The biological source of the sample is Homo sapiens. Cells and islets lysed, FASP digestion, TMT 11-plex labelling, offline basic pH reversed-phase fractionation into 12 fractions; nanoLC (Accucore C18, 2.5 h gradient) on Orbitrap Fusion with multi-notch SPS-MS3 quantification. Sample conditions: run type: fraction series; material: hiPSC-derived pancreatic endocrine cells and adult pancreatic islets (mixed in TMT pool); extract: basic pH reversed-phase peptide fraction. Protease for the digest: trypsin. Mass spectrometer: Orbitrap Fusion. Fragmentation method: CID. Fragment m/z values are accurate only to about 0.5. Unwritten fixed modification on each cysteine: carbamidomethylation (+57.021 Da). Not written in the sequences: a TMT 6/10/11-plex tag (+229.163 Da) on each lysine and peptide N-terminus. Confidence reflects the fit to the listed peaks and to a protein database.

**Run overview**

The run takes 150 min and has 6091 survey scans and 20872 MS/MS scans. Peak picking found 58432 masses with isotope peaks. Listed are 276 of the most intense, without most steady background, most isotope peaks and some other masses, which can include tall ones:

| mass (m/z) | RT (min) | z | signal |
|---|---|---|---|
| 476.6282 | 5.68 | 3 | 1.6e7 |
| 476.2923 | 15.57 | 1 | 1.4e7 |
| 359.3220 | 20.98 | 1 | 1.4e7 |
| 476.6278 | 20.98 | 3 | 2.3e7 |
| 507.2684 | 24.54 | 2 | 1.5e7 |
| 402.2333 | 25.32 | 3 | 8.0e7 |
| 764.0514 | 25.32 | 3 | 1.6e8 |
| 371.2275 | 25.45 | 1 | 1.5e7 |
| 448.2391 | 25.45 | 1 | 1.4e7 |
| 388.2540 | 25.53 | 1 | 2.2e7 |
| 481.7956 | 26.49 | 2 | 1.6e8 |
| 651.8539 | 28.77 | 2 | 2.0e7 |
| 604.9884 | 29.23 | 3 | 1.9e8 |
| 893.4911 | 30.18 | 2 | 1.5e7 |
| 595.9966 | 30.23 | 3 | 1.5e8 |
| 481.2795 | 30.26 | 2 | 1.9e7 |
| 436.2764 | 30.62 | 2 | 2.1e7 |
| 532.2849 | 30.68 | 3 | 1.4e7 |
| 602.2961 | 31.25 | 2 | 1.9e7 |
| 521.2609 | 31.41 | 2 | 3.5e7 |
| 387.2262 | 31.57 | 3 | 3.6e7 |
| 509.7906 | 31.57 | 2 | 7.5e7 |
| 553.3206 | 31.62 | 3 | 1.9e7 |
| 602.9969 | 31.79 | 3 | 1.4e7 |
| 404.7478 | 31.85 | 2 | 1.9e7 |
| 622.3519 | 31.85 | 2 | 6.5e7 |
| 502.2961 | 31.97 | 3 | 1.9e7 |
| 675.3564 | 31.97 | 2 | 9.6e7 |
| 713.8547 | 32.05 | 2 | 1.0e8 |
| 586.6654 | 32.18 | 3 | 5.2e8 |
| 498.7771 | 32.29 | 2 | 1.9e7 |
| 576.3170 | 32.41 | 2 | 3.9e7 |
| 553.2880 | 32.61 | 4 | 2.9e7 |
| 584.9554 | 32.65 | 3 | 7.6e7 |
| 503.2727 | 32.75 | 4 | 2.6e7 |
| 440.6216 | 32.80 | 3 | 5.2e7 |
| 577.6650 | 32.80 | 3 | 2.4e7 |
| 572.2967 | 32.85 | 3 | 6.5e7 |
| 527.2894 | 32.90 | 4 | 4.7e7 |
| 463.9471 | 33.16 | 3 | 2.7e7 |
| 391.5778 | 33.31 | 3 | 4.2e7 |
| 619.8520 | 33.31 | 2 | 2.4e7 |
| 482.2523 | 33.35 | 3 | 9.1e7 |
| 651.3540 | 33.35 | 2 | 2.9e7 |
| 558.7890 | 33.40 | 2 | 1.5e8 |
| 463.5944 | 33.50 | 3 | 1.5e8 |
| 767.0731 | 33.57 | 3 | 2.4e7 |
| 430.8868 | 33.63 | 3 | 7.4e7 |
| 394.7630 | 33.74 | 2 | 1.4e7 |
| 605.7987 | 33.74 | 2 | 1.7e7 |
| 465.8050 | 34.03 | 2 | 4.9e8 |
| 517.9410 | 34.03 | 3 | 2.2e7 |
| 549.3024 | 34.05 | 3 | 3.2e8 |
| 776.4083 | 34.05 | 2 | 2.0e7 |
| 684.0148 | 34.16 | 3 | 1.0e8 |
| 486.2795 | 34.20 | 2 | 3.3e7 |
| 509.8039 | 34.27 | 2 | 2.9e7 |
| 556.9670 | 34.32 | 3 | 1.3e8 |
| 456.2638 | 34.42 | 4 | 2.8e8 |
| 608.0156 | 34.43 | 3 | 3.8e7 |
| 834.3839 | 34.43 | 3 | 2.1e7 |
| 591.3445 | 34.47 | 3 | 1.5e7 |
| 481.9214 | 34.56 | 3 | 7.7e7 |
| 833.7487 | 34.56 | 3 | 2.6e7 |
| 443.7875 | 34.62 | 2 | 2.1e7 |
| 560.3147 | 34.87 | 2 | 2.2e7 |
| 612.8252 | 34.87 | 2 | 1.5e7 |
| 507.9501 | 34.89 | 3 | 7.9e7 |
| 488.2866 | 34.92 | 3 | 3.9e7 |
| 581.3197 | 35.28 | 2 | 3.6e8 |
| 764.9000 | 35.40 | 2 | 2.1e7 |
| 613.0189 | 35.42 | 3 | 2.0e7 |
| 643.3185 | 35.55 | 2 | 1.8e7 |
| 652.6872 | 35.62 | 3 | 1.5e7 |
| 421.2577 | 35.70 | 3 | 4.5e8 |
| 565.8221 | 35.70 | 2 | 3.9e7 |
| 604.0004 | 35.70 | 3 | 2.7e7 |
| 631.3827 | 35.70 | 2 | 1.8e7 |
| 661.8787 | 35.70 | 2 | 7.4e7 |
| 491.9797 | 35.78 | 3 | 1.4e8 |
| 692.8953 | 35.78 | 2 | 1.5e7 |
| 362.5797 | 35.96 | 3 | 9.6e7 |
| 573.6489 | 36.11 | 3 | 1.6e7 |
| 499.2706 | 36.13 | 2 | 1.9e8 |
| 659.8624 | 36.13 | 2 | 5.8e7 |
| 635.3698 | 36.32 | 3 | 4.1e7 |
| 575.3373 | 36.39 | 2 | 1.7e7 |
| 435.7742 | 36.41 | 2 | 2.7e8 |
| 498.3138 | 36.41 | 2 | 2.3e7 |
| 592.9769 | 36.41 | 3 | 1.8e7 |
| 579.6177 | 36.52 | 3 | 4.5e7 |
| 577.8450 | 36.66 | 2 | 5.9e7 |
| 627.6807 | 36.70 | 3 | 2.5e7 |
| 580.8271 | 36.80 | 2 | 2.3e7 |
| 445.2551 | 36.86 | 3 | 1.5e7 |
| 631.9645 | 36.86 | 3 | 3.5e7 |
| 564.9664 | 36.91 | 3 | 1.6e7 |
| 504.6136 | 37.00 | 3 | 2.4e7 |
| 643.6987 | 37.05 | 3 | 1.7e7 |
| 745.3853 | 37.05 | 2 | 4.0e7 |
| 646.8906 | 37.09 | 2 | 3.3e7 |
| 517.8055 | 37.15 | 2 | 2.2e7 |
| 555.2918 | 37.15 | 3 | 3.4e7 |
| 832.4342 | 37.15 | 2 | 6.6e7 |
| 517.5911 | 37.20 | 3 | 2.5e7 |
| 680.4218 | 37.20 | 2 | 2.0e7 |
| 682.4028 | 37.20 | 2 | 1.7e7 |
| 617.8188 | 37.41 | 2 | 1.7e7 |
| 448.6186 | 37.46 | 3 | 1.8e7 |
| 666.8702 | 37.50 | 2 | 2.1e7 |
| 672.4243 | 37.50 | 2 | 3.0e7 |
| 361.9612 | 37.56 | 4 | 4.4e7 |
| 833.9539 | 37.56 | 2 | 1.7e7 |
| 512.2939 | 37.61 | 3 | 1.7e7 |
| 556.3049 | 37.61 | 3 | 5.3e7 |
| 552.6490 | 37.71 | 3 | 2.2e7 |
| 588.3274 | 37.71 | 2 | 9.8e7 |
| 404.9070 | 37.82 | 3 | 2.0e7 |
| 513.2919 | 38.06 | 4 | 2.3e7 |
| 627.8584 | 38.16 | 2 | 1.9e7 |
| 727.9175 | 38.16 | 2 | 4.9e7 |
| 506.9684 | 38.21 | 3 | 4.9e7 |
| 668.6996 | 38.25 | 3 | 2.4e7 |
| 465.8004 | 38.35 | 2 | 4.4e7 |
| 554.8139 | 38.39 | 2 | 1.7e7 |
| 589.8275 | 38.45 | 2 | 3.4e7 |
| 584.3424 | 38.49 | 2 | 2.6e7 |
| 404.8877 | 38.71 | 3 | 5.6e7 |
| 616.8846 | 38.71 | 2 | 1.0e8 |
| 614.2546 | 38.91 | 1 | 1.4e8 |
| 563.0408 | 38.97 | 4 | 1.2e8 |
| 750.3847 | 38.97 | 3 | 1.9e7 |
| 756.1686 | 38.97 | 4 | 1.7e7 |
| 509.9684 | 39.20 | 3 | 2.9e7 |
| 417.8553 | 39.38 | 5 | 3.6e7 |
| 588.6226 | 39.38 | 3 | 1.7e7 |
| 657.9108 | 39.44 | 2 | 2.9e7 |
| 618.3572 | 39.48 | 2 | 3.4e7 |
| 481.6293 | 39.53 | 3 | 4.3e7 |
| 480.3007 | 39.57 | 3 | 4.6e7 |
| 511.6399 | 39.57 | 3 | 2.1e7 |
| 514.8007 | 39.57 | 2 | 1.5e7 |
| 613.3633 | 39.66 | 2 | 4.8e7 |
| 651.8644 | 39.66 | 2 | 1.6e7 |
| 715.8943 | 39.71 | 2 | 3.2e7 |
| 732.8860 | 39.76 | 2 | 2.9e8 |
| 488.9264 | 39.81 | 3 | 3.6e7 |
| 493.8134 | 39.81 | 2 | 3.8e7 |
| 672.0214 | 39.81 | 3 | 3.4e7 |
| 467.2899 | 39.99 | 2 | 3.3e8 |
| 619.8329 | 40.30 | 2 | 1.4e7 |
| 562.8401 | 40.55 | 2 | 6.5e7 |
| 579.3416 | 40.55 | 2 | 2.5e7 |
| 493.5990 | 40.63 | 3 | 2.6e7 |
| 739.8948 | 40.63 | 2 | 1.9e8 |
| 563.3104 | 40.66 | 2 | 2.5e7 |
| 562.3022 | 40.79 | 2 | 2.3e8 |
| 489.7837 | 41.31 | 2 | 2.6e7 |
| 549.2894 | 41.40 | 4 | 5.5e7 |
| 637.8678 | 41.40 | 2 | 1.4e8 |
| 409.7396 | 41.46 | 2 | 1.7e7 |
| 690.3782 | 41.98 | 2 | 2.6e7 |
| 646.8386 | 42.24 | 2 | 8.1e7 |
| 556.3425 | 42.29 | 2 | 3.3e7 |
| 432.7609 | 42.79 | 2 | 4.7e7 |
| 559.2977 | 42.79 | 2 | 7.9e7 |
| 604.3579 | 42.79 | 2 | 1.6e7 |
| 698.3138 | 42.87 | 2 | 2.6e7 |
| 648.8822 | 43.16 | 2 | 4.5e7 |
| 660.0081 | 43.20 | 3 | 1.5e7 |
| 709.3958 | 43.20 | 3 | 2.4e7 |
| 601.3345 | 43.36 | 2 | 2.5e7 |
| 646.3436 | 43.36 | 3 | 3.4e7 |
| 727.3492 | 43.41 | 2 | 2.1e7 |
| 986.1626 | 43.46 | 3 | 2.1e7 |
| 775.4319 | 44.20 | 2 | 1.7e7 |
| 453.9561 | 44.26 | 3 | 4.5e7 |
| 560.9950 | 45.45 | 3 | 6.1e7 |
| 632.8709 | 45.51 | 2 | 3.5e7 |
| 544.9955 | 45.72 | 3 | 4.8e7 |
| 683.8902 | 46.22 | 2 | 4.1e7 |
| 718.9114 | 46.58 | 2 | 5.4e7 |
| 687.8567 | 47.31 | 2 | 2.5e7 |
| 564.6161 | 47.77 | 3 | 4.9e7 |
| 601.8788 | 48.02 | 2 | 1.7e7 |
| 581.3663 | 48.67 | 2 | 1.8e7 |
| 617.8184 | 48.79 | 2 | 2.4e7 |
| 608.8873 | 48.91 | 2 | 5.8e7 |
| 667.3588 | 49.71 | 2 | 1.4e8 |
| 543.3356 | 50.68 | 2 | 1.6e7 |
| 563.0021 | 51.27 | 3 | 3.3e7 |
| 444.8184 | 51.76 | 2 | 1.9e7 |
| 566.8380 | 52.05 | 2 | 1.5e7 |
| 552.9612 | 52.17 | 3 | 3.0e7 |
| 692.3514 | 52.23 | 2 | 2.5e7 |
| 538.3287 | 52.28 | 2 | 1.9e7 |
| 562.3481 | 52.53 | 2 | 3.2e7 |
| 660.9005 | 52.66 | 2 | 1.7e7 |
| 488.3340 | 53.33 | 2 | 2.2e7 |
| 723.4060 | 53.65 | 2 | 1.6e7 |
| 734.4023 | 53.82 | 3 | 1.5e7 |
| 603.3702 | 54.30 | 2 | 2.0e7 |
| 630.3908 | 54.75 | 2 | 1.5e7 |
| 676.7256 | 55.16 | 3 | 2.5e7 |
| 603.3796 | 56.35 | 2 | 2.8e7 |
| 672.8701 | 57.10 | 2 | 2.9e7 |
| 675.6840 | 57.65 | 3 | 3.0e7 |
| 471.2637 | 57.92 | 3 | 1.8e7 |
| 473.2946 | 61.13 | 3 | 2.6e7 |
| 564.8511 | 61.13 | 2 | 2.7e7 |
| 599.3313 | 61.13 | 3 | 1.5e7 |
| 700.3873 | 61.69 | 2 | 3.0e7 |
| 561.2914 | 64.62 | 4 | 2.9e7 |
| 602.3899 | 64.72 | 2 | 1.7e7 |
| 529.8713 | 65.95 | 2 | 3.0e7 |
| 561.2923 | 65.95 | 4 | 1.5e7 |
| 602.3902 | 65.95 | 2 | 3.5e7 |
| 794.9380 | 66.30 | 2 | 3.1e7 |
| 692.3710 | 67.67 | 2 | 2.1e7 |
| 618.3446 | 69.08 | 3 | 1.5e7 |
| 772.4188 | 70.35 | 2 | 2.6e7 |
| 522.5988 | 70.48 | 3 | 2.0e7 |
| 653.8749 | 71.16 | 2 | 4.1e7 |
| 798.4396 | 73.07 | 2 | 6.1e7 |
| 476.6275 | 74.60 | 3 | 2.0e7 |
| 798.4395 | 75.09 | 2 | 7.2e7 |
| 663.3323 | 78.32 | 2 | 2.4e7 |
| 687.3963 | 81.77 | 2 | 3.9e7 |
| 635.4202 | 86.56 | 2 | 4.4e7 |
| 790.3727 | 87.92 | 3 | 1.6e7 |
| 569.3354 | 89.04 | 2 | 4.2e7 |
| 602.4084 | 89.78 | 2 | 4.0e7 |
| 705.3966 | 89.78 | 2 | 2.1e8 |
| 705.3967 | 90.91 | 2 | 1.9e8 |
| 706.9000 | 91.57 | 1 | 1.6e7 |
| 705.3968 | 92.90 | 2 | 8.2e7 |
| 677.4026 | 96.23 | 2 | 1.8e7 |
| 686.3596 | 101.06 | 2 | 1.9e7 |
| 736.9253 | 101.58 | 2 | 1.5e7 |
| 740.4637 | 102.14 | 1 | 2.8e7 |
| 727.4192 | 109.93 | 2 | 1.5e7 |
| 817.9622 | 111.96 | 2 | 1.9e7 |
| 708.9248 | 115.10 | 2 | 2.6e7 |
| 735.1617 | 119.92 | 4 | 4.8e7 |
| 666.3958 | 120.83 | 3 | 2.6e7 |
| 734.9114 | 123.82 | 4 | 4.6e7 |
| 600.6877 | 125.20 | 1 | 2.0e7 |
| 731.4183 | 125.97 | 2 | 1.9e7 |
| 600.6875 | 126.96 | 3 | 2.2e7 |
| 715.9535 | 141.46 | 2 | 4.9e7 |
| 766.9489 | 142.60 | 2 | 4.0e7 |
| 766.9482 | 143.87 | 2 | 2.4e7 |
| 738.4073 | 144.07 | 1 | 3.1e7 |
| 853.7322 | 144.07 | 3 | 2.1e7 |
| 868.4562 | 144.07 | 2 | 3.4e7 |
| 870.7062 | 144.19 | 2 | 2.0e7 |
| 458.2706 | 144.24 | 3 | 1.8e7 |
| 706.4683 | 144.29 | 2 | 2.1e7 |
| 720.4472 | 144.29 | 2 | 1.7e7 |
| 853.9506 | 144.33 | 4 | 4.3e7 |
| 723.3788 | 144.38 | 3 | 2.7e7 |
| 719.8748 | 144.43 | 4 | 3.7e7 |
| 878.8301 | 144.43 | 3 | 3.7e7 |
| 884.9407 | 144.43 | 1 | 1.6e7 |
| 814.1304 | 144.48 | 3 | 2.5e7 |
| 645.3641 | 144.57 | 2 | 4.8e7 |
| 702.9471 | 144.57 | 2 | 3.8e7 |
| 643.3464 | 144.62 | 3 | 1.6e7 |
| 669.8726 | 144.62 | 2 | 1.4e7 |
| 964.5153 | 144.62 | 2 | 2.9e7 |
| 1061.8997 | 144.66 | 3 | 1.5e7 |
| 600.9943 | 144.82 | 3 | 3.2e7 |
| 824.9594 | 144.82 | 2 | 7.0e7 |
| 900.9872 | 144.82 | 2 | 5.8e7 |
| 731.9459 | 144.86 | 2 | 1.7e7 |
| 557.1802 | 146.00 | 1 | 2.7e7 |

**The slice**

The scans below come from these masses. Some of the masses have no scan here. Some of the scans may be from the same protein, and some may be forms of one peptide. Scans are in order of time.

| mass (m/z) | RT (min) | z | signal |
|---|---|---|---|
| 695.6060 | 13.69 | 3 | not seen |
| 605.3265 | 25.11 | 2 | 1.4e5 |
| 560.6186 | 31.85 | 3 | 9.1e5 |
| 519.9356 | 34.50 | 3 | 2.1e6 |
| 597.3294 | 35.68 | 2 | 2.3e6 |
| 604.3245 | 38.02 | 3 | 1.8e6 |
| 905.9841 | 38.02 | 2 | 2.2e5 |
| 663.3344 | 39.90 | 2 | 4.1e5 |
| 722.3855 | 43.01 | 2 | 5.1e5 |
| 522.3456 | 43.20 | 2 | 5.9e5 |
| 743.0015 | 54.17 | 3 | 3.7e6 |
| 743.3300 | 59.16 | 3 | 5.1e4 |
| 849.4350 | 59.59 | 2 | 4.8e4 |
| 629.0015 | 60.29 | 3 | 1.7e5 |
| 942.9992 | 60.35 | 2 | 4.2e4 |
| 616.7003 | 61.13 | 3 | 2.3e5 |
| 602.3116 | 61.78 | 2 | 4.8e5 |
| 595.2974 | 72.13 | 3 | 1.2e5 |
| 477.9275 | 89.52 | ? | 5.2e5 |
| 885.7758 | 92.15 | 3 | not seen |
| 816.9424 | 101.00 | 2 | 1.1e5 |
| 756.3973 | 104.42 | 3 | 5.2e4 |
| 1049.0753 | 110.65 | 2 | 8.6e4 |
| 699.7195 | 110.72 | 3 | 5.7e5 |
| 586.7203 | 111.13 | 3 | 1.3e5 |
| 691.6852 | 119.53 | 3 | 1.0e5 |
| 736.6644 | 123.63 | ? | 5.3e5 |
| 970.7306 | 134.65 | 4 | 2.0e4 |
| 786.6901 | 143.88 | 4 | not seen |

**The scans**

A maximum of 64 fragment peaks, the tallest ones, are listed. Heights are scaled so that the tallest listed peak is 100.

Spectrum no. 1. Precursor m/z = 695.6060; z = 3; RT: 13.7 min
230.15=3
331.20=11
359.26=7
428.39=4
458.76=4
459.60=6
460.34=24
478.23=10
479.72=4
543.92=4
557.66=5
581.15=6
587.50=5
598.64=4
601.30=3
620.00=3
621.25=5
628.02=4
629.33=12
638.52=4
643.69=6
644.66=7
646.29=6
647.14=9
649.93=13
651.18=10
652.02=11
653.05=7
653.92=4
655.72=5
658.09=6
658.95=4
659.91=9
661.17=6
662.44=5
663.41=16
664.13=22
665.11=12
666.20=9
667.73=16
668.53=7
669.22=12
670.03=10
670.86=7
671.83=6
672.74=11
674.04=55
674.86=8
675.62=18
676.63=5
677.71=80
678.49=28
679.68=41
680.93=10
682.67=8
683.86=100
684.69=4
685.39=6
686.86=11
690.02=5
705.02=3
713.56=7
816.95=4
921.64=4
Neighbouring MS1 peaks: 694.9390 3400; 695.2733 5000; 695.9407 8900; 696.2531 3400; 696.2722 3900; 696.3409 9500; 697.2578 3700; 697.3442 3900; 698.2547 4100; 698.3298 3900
Top hit: no reliable match

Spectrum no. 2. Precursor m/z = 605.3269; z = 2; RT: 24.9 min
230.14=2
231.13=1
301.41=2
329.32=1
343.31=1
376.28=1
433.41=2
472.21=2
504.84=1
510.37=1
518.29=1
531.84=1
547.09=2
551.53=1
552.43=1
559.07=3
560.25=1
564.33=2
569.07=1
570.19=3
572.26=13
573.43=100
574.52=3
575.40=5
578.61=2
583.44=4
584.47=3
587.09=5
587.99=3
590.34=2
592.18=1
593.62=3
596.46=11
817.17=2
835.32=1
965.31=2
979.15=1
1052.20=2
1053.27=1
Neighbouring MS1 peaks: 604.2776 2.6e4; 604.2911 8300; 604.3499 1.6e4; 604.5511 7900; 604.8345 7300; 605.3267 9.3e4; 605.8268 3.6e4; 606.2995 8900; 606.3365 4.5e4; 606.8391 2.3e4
Top hit: VM[Oxidation]GSGSALSR
ID confidence: fairly confident, 90%
Protein: Sedoheptulokinase (SHPK, Q9UHJ6)
Ions assigned: y6-17 573.43; y6-18 572.26; p-18^2 596.46; y6-17 iso1 574.52; y6 590.34; a1 301.41

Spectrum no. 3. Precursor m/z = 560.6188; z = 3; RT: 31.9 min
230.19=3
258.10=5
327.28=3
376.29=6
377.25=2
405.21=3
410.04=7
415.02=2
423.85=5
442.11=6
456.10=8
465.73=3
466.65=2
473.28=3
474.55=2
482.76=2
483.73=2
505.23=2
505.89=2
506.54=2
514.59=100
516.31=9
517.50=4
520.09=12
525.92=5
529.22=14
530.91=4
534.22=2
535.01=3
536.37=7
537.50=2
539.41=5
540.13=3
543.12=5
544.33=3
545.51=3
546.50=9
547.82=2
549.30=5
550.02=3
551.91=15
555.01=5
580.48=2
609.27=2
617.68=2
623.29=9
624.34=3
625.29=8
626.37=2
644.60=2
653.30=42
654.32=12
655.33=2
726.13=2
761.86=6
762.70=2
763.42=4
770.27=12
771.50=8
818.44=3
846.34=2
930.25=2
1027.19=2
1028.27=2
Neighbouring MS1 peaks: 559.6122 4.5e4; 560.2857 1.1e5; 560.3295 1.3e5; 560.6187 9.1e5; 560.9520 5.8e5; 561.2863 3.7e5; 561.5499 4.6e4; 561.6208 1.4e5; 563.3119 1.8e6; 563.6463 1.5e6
Top hit: TGQHPCFSCK
ID confidence: confident, 99%
Protein: Histone-lysine N-methyltransferase NSD3 (NSD3, Q9BZ95)
Ions assigned: y6^2 514.59; b4 653.30; b7^2 529.22; y4 770.27; b4 iso1 654.32; b7-18^2 520.09; b3 516.31; y3 623.29; b6^2 456.10; y2 536.37; y1 376.29; b3 iso1 517.50; y3 iso1 624.34; b4^2 327.28; y5^2 465.73; y2 iso1 537.50; y1 iso1 377.25

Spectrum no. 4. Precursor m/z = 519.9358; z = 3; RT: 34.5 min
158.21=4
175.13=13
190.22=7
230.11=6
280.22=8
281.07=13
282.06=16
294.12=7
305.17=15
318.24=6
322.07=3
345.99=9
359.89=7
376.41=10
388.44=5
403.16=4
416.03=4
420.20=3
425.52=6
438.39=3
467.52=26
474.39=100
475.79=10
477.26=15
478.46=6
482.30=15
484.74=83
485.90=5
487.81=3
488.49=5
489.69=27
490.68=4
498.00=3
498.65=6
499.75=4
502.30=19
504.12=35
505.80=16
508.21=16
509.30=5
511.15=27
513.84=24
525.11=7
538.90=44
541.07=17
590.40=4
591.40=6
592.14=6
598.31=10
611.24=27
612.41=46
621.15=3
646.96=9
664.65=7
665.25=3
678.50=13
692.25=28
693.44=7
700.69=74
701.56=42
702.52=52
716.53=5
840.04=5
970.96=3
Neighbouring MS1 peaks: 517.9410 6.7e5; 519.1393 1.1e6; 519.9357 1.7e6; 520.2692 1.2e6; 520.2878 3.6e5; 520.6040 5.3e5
Top hit: KMGGDEFCR
ID confidence: confident, 99%
Protein: Atlastin-2 (ATL2, Q8NHH9)
Ions assigned: b5^2 474.39; b7^2 612.41; b6^2 538.90; b8^2 692.25; y4 611.24; y3 482.30; y8-18^2 477.26; y1 175.13; b2^2 359.89; b3^2 388.44

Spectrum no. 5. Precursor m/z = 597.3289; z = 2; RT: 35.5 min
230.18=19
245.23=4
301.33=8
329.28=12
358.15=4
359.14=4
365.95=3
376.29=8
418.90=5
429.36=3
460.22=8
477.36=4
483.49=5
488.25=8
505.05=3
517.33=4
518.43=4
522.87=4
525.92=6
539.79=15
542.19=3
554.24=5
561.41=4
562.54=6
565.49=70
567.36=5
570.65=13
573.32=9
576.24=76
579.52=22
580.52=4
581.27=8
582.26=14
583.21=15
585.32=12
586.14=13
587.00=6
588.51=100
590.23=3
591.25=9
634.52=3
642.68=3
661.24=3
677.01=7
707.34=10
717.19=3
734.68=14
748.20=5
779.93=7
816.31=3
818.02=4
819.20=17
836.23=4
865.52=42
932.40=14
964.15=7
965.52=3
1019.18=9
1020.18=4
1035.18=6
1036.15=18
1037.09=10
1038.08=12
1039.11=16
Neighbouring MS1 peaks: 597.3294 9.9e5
Top hit: VMGSGSALSR
ID confidence: confident, 99%
Protein: Sedoheptulokinase (SHPK, Q9UHJ6)
Ions assigned: p-18^2 588.51; a4 576.24; y9 865.52; b7 819.20; b8 932.40; b4-18 586.14; b1 329.28; y6-17 573.32; a1 301.33; b2 460.22; b4-18 iso1 587.00; b3 517.33; y3-17 358.15; b5 661.24; y6 590.23

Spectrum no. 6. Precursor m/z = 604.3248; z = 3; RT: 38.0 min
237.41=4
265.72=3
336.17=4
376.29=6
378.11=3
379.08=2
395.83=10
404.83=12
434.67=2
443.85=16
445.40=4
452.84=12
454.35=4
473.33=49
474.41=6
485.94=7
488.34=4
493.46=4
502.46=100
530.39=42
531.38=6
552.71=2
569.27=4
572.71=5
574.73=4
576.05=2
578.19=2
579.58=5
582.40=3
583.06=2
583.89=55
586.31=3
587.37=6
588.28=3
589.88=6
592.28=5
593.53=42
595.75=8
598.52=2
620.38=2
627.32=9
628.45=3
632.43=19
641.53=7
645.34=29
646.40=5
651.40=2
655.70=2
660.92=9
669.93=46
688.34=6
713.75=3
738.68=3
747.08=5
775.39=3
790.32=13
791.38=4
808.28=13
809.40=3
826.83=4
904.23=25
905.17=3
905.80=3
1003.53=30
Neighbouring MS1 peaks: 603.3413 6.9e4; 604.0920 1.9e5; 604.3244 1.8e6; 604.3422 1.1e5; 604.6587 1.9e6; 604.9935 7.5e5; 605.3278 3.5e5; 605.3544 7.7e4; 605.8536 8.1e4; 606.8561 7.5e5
Top hit: QTQTSEVYDGPK
ID confidence: confident, 99%
Protein: Pericentriolar material 1 protein (PCM1, Q15154)
Ions assigned: b7^2 502.46; b8^2 583.89; y2 473.33; b10^2 669.93; y3 530.39; b7 1003.53; y4 645.34; b9-18^2 632.43; b6-18^2 443.85; y5 808.28; y5-18 790.32; b6^2 452.84; y5^2 404.83; y4-18 627.32; b10-18^2 660.92; b4 688.34; y1 376.29; y2 iso1 474.41; b3 587.37; y3 iso1 531.38; y4 iso1 646.40; b3-18 569.27; y6^2 454.35; y5 iso1 809.40; b5 775.39; y4-18 iso1 628.45; b3 iso1 588.28

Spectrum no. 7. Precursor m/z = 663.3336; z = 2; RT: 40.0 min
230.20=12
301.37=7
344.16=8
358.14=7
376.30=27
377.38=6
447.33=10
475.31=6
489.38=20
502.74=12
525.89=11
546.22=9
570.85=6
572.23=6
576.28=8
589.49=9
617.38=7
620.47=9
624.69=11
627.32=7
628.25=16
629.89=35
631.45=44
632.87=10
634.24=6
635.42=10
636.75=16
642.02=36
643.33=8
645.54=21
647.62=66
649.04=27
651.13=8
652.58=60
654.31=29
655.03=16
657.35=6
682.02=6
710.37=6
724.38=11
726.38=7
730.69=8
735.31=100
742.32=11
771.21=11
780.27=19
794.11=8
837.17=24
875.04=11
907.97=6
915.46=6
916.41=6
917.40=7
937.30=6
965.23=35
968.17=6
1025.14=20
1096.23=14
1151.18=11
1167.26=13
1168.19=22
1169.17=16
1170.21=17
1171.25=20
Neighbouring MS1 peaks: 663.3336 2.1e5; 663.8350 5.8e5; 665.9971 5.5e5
Top hit: AGMYQGQWR
ID confidence: confident, 99%
Protein: Protein ILRUN (ILRUN, Q9H6K1)
Ions assigned: b7 965.23; p-18^2 654.31; y6 or b6 837.17; y8 1025.14; b5 780.27; y4 546.22; y2-17 344.16; b2 358.14; b4-18 634.24; y7 968.17; a7 937.30

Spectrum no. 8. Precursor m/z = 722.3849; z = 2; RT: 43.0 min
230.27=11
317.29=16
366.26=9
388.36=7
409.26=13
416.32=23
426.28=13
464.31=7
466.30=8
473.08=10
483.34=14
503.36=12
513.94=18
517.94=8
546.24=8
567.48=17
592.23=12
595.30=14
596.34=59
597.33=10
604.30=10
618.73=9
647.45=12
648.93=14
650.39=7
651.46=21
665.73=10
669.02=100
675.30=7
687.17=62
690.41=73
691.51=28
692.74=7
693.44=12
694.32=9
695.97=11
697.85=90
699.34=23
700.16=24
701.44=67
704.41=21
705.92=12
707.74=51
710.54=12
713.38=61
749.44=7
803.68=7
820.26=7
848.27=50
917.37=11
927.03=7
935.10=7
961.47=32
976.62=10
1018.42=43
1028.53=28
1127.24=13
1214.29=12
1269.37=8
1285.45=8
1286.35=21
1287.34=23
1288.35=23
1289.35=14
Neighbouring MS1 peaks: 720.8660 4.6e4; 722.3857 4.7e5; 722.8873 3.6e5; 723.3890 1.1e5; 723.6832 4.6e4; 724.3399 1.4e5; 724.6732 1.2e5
Top hit: SVSTDELGPPGR
ID confidence: confident, 99%
Protein: Phospholipid phosphatase-related protein type 3 (PLPPR3, Q6T4P5)
Ions assigned: b5-18 701.44; p-18^2 713.38; y6 596.34; b6 848.27; b8 1018.42; b7 961.47; y10 1028.53; b2 416.32; b1 317.29; y5 483.34; y4-17 409.26; y4 426.28; b3 503.36; b4 604.30; y6 iso1 597.33; y5-17 466.30; a2 388.36

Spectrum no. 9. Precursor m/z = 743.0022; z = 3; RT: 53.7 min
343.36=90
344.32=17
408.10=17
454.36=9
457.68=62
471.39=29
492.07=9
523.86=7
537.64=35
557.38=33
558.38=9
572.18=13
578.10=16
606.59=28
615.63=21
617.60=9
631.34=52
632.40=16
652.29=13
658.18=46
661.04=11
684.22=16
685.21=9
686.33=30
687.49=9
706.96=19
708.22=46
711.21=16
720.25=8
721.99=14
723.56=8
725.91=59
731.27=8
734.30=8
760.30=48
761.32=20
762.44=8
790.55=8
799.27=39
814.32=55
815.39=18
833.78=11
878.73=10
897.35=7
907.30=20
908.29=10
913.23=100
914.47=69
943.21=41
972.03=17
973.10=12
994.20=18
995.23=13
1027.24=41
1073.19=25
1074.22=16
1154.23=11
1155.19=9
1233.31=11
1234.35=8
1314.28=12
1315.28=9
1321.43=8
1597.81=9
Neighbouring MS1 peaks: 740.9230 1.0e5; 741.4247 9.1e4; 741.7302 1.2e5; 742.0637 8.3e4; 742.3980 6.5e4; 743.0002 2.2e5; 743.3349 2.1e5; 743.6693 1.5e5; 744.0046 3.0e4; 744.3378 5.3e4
Top hit: NNVEQVCCSFECQPAR
ID confidence: confident, 99%
Protein: Collagen alpha-1(VI) chain (COL6A1, P12109)
Ions assigned: b6 913.23; y3 343.36; b5 814.32; y5 631.34; y6 760.30; y10^2 658.18; b13^2 943.21; b15^2 1027.24; b11^2 799.27; b3 557.38; b4 686.33; y4 471.39; y7 907.30; y6 iso1 761.32; b5 iso1 815.39; y5 iso1 632.40; y9^2 578.10; y10 1314.28; y9 1154.23; b9^2 661.04; y7 iso1 908.29; b12^2 878.73; y10 iso1 1315.28; b8^2 617.60; b4 iso1 687.49; b3 iso1 558.38; y9 iso1 1155.19; b10^2 734.30

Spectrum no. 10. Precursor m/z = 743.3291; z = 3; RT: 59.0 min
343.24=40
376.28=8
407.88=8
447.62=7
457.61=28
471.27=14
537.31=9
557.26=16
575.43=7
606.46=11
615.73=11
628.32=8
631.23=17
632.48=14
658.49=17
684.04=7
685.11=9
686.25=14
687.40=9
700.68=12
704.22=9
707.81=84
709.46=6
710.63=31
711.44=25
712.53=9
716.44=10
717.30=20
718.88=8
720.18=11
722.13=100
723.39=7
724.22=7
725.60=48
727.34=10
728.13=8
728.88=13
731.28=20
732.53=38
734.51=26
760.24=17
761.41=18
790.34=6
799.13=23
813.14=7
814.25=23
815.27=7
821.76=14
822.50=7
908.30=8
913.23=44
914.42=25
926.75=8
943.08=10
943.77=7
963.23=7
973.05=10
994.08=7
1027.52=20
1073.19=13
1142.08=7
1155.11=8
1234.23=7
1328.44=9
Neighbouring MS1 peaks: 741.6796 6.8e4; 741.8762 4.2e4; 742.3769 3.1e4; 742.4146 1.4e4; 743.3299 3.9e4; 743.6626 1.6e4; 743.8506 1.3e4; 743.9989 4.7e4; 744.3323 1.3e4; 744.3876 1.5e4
Relative to scan 9, the neutral mass is about 0.98 Da heavier. The peaks in common include that scan's b4, b5, b6, b10^2, b11^2, b15^2, y3 and y10^2.
Top hit: NNVEQVCCSFECQ[Deamidated]PAR
ID confidence: leaning, 65%
Protein: Collagen alpha-1(VI) chain (COL6A1, P12109), if the peptide is right
Ions assigned: y11^2 707.81; b10-18^2 725.60; b6 913.23; y3 343.24; b10^2 734.51; b6 iso1 914.42; b5 814.25; b11^2 799.13; b15^2 1027.52; y6 761.41; y10^2 658.49; b3 557.26; b4 686.25; y15^2 943.08; y7 908.30; b5 iso1 815.27

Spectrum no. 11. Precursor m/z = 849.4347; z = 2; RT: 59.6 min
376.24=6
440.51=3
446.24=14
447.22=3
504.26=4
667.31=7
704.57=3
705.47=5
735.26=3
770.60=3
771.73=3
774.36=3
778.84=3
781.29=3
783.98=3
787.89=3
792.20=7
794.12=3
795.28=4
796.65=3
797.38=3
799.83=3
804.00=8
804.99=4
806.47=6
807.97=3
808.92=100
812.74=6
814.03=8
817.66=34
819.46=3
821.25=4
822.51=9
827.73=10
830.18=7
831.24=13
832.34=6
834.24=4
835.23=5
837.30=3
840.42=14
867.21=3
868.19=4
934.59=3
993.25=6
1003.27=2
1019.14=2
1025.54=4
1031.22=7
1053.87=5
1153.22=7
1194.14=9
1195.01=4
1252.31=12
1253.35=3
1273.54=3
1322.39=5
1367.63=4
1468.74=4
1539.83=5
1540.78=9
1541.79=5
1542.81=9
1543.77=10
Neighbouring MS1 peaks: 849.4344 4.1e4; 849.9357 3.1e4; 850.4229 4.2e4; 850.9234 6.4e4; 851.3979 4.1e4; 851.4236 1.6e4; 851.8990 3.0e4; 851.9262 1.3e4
Top hit: TDVCYYYQK
ID confidence: confident, 99%
Protein: Beta-galactoside alpha-2,6-sialyltransferase 1 (ST6GAL1, P15907)
Ions assigned: b2 446.24; p-18^2 840.42; y7 1252.31; b7 1194.14; b6 1031.22; y6 1153.22; y3 667.31; y4 830.18; y5 993.25; b8 1322.39; b5 868.19; y2 504.26; b7 iso1 1195.01; y7 iso1 1253.35; b2 iso1 447.22; a6 1003.27

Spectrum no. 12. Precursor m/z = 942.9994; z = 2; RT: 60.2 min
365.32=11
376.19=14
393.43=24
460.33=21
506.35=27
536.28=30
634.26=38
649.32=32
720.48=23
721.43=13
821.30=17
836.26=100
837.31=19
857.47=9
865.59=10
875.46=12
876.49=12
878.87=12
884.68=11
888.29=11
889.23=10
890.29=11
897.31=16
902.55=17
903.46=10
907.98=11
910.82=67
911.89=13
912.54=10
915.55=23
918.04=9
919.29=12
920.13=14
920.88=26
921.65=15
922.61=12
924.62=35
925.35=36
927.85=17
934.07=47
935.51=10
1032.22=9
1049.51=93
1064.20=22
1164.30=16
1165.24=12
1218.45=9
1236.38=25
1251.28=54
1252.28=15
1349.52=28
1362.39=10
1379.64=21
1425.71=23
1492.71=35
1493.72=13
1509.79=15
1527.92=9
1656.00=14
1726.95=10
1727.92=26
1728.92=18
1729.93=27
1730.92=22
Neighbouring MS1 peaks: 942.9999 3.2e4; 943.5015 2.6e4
Top hit: YLQSDNNTALCK
ID confidence: confident, 99%
Protein: TAF5-like RNA polymerase II p300/CBP-associated factor-associated factor 65 kDa subunit 5L (TAF5L, O75529)
Ions assigned: b5 836.26; y7 1049.51; y9 1251.28; p-18^2 934.07; b3 634.26; y11 1492.71; y3 649.32; y2 536.28; b10 1349.52; b2 506.35; b9 1236.38; y4 720.48; y10 1379.64; b5 iso1 837.31; y5 821.30; y8 1164.30; y9 iso1 1252.28; b11 1509.79; y1 376.19; y11 iso1 1493.72; y8 iso1 1165.24; a1 365.32; y6 935.51; b9-18 1218.45

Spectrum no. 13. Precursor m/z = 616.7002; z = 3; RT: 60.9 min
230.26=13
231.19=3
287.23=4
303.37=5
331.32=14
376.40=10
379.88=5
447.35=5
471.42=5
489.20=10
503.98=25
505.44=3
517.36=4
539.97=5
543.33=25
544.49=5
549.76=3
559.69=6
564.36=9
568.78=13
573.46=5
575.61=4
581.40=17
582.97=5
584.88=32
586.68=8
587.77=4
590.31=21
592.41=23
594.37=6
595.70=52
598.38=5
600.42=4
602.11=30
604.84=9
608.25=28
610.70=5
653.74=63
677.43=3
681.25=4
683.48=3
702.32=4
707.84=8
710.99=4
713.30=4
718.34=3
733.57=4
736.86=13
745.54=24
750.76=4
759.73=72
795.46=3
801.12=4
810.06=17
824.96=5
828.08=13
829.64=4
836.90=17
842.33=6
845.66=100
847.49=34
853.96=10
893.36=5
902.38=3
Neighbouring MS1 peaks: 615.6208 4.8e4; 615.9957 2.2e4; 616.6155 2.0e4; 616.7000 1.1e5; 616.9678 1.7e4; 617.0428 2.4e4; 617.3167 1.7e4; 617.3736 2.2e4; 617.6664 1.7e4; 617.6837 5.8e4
Top hit: TPDAVELCKK
ID confidence: confident, 99%
Protein: Acetyl-coenzyme A transporter 1 (SLC33A1, O00400)
Ions assigned: y9^2 759.73; y7^2 653.74; b3 543.33; y4^2 503.98; b1 331.32; y5^2 568.78; b9^2 736.86; y1 376.40; b3 iso1 544.49; a1 303.37; y2 733.57; y8^2 710.99

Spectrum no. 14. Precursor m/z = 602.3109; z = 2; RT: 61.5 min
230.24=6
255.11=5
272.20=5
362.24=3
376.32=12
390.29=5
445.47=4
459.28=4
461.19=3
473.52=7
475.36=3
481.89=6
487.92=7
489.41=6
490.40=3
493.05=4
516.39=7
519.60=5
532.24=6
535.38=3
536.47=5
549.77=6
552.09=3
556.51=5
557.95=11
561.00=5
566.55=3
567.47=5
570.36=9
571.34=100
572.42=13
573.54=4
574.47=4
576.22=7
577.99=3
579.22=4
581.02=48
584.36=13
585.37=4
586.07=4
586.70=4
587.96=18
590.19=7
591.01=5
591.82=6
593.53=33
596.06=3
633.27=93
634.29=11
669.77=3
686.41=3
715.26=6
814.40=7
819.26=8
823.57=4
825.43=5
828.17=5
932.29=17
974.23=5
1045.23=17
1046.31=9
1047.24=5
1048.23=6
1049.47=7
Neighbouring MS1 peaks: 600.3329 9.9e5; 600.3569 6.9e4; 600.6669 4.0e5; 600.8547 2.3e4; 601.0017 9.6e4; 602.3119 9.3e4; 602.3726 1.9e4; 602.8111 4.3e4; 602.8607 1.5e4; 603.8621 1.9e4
Top hit: CAGDWLPR
ID confidence: confident, 99%
Protein: Alpha-1,3/1,6-mannosyltransferase ALG2 (ALG2, Q9H553)
Ions assigned: y4 571.34; b4 633.27; p-18^2 593.53; b6 932.29; y4 iso1 572.42; b4 iso1 634.29; b5 819.26; y7 814.40; y2-17 255.11; y2 272.20; b1 390.29; y5 686.41; b2 461.19; a1 362.24

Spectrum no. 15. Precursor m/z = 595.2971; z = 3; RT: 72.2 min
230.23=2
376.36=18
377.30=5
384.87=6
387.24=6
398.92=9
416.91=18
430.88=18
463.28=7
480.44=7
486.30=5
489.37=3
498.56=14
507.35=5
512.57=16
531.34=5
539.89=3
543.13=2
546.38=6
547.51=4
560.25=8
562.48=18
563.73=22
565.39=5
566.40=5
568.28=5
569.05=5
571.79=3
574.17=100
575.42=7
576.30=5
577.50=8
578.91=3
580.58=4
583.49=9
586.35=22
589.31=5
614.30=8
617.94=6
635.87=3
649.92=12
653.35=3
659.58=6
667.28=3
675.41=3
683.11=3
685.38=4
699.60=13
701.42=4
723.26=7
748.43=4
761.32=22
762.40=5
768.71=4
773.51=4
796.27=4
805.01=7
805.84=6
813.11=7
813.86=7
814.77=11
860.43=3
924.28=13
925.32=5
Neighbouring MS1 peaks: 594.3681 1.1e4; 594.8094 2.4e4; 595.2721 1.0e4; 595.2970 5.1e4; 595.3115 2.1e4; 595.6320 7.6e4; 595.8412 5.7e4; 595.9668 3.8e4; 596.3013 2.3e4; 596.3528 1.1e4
Top hit: QAM[Oxidation]FHYFQVPDR
ID confidence: confident, 99%
Protein: N-acetyl-D-glucosamine kinase (NAGK, Q9UJ70)
Ions assigned: y6 761.32; b5^2 430.88; b6^2 512.57; b9^2 699.60; y7 924.28; b8^2 649.92; y5 614.30; b4 723.26; y3 387.24; y6 iso1 762.40; y7 iso1 925.32; y8^2 531.34; y4 486.30; b5 860.43

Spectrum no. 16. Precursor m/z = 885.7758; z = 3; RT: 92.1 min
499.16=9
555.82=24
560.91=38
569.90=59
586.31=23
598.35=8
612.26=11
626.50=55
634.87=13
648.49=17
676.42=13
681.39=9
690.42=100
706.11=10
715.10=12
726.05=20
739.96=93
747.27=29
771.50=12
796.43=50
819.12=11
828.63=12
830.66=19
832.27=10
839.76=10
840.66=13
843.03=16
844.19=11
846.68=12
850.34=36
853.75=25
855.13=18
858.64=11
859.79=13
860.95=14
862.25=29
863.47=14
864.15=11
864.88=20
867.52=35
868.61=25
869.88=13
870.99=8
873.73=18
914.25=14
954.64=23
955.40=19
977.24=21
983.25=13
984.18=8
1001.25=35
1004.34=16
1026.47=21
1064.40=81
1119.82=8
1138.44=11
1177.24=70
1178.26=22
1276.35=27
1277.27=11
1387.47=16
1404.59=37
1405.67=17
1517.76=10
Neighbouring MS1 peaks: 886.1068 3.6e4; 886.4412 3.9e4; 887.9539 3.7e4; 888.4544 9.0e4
Top hit: GALDEQASHIQVLSDDVCANQR
ID confidence: confident, 99%
Protein: Coiled-coil domain-containing protein 184 (CCDC184, Q52MB2)
Ions assigned: b11^2 690.42; b12^2 739.96; y9 1064.40; b20^2 or y10 1177.24; b9^2 569.90; b10^2 626.50; b13^2 796.43; y12 1404.59; b8 1001.25; y7 862.25; y6 747.27; y11 1276.35; b4 586.31; y8 977.24; y12 iso1 1405.67; b17^2 1004.34; b7 914.25; b5 715.10; y11 iso1 1277.27; b9 1138.44; y13 1517.76; b14^2 839.76; b11-18^2 681.39; b19^2 1119.82

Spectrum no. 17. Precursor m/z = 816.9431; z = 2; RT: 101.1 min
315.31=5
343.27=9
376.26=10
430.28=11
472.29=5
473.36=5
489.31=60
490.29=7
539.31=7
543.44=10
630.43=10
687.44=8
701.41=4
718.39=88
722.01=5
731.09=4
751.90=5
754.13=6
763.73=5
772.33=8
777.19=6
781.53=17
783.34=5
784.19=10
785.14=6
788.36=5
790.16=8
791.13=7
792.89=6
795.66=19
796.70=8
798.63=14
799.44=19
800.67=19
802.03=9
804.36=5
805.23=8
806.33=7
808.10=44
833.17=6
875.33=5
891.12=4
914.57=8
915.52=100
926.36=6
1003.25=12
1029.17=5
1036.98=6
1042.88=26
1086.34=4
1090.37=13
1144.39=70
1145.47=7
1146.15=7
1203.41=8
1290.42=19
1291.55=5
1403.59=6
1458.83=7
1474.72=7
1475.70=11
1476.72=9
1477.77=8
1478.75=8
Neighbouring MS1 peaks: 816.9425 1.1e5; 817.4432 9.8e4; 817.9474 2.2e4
Top hit: LSLSGLDGGDSINR
ID confidence: confident, 99%
Protein: Ubiquitin carboxyl-terminal hydrolase 34 (USP34, Q70CQ2)
Ions assigned: b7 915.52; y7 718.39; b10 1144.39; y4 489.31; p-18^2 808.10; y13 1290.42; y11 1090.37; y10 1003.25; b2 430.28; b4 630.43; b3 543.44; b1 343.27; b5 687.44; y4 iso1 490.29; b10 iso1 1145.47; b13 1458.83; y13 iso1 1291.55; y4-17 472.29; a1 315.31; y7-17 701.41

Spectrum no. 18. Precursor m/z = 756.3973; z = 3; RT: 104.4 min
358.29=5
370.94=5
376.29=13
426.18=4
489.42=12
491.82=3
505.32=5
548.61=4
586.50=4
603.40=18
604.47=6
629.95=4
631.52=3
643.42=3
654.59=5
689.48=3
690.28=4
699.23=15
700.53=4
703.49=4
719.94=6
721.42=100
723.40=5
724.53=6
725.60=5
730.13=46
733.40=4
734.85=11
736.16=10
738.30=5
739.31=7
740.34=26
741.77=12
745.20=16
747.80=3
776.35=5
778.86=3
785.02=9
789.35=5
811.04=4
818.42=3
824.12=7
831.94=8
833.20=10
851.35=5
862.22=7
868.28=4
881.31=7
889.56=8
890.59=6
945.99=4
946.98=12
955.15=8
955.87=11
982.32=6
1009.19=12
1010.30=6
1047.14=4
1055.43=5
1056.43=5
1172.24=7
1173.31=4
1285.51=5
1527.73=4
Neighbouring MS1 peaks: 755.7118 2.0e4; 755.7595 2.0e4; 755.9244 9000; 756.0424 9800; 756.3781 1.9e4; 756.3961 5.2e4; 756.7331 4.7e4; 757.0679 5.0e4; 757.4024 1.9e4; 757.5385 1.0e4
Top hit: QPEDYFYLNQHNLK
ID confidence: confident, 99%
Protein: Unconventional myosin-IXb (MYO9B, Q13459)
Ions assigned: y4 740.34; y3 603.40; b4 699.23; y1 376.29; b6 1009.19; y2 489.42; y13^2 955.87; b11^2 or y11-18^2 833.20; y10^2 785.02; b12^2 889.56; b5 862.22; y6 982.32; y3 iso1 604.47; b6 iso1 1010.30; b8 1285.51; y4-17 723.40; y5-17 851.35; y8^2 629.95; y9^2 703.49; y5 868.28; b10 1527.73; b8^2 643.42; y6^2 491.82

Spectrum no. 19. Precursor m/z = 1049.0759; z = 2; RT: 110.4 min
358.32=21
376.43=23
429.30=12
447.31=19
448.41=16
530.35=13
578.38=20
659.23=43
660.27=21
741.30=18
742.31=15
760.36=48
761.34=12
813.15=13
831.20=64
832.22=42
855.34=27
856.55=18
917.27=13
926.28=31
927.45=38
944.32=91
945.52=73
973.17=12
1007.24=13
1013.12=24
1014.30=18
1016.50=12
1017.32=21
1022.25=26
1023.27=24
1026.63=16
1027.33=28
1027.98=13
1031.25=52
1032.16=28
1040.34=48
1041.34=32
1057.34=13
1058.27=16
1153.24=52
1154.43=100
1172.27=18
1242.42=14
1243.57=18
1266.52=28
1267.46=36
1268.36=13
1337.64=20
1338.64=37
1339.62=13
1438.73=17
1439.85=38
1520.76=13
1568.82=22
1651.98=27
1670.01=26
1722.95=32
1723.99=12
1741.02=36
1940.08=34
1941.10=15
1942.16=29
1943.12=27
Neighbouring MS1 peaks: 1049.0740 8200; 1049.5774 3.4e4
Top hit: QATETAILNANYMAK
ID confidence: confident, 99%
Protein: Glycine dehydrogenase (decarboxylating), mitochondrial (GLDC, P23378)
Ions assigned: b9-17 1154.43; b7 944.32; b6 831.20; y8 1153.24; y7 1040.34; b5 760.36; b4 659.23; b6 iso1 832.22; b11-18 1338.64; y7 iso1 1041.34; y6 926.28; y9 1266.52; y5 855.34; b4 iso1 660.27; y10 1337.64; y3 578.38; y2 447.31; y4 741.30; y11 1438.73; b10 1242.42; b3 530.35; b6-18 813.15; b8 1057.34; b2 or y2-18 429.30; b5 iso1 761.34

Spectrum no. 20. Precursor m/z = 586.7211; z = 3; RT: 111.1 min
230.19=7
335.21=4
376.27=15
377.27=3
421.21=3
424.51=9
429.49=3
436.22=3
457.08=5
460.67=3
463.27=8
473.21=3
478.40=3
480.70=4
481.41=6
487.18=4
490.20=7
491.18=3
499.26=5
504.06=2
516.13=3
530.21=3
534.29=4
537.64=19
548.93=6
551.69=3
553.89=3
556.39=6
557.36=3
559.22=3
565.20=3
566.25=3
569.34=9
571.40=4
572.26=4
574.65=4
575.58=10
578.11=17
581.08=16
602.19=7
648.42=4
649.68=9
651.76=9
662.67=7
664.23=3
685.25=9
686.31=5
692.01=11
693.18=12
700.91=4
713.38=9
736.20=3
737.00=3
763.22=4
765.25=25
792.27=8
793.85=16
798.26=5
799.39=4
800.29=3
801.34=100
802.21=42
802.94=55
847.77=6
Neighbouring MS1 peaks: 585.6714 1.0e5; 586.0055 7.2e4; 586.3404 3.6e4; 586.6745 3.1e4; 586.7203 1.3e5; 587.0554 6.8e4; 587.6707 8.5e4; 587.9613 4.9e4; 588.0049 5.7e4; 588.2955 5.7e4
Top hit: GGLVEIINKK
ID confidence: confident, 99%
Protein: AT-rich interactive domain-containing protein 3B (ARID3B, Q8IVW6)
Ions assigned: y5^2 537.64; p-18^3 581.08; y1 376.27; b9^2 692.01; b5 685.25; y3^2 424.51; y7^2 651.76; b4 556.39; b5 iso1 686.31; y1 iso1 377.27

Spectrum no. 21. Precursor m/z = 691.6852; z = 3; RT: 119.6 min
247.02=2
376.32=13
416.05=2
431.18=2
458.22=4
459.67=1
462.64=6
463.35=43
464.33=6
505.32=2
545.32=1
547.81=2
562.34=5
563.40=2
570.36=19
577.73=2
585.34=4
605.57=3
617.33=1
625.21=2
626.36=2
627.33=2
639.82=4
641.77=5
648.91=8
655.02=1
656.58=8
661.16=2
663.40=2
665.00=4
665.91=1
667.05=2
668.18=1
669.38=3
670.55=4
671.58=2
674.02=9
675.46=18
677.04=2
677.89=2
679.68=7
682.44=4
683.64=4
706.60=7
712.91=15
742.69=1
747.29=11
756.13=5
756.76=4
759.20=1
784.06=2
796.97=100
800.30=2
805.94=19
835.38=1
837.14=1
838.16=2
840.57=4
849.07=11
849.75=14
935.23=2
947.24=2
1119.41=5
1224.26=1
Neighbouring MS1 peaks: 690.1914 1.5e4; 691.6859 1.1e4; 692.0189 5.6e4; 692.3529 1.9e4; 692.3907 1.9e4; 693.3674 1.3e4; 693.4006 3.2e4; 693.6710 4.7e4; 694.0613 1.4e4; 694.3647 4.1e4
Top hit: DIPNMFM[Oxidation]DSAGSVSK
ID confidence: fairly confident, 95%
Protein: Erlin-2 (ERLIN2, O94905)
Ions assigned: b13-18^2 796.97; y2 463.35; b13^2 805.94; b10-18^2 675.46; b11^2 712.91; b14^2 849.75; y1 376.32; b12-18^2 747.29; b9^2 648.91; y5 706.60; y2 iso1 464.33; y3 562.34; b9-18^2 639.82; b14-18^2 840.57; b2 458.22; b4 669.38; b8^2 605.57; y3 iso1 563.40

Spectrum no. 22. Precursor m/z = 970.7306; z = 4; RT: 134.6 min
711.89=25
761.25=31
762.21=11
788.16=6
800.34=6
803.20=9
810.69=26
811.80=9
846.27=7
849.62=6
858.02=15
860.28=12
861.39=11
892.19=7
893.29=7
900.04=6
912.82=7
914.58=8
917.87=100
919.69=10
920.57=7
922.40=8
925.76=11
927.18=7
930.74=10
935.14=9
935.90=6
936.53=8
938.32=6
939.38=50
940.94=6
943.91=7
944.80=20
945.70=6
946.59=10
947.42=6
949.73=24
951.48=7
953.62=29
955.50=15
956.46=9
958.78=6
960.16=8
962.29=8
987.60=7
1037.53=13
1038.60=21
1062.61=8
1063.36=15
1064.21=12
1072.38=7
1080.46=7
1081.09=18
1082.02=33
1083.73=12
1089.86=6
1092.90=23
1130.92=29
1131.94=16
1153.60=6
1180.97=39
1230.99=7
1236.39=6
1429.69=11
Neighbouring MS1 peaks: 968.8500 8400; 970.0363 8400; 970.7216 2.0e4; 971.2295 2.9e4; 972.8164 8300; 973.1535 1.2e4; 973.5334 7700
Top hit: no reliable match

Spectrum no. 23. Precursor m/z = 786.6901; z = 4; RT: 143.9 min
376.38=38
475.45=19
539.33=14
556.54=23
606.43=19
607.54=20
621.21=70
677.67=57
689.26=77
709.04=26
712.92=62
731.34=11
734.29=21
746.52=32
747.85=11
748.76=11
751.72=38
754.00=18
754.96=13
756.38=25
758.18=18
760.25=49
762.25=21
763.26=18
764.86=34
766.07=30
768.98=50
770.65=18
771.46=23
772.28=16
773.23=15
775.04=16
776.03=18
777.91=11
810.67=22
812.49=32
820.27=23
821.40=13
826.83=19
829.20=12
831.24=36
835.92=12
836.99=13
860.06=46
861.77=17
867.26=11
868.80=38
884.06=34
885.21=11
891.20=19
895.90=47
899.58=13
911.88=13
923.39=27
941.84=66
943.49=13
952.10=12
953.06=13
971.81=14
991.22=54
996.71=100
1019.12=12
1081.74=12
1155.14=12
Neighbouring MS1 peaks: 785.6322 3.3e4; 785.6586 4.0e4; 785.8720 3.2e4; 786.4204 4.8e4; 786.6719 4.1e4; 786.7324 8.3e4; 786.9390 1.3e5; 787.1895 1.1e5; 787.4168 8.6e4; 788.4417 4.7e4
Top hit: KTFFEELAVEDKQAGEEEK
ID confidence: confident, 99%
Protein: ATP-binding cassette sub-family F member 1 (ABCF1, Q8NE71)
Ions assigned: b6^2 621.21; b8^2 712.92; b7^2 677.67; y12^2 895.90; y1 376.38; y9^2 746.52; y5 820.27; b5^2 556.54; b10^2 826.83; y16^3 770.65; y5 iso1 821.40; y15^2 1081.74; y16^2 1155.14

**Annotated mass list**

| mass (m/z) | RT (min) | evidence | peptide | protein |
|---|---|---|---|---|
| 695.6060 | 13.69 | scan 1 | unknown | - |
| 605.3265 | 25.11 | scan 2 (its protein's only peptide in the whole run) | VM[Oxidation]GSGSALSR | SHPK (rests on one peptide) |
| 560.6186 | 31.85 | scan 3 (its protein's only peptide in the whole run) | TGQHPCFSCK | NSD3 (rests on one peptide) |
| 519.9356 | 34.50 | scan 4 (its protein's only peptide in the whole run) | KMGGDEFCR | ATL2 (rests on one peptide) |
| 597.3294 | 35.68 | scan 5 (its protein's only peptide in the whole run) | VMGSGSALSR | SHPK (rests on one peptide) |
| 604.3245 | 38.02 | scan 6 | QTQTSEVYDGPK | PCM1 |
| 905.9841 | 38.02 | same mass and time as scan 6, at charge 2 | QTQTSEVYDGPK | PCM1 |
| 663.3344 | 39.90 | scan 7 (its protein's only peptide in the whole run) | AGMYQGQWR | ILRUN (rests on one peptide) |
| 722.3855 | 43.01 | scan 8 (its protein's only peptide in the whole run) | SVSTDELGPPGR | PLPPR3 (rests on one peptide) |
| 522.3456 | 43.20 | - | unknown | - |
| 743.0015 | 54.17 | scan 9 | NNVEQVCCSFECQPAR | COL6A1 |
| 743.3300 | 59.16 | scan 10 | NNVEQVCCSFECQ[Deamidated]PAR (uncertain) | COL6A1, if the peptide is right |
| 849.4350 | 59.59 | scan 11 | TDVCYYYQK | ST6GAL1 |
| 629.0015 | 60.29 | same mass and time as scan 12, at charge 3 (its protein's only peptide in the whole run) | YLQSDNNTALCK | TAF5L (rests on one peptide) |
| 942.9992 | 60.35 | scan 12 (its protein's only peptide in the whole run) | YLQSDNNTALCK | TAF5L (rests on one peptide) |
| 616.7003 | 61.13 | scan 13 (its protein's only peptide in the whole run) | TPDAVELCKK | SLC33A1 (rests on one peptide) |
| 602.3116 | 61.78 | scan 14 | CAGDWLPR | ALG2 |
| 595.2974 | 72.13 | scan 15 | QAM[Oxidation]FHYFQVPDR | NAGK |
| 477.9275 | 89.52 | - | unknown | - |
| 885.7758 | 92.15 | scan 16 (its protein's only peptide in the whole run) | GALDEQASHIQVLSDDVCANQR | CCDC184 (rests on one peptide) |
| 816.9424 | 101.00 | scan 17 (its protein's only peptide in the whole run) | LSLSGLDGGDSINR | USP34 (rests on one peptide) |
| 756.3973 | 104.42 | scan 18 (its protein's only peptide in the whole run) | QPEDYFYLNQHNLK | MYO9B (rests on one peptide) |
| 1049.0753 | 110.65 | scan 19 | QATETAILNANYMAK | GLDC |
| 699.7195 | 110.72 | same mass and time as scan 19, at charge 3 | QATETAILNANYMAK | GLDC |
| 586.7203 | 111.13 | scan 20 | GGLVEIINKK | ARID3B |
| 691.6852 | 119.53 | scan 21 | DIPNMFM[Oxidation]DSAGSVSK | ERLIN2 |
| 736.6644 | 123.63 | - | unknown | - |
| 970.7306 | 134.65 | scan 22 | unknown | - |
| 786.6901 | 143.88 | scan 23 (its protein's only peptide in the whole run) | KTFFEELAVEDKQAGEEEK | ABCF1 (rests on one peptide) |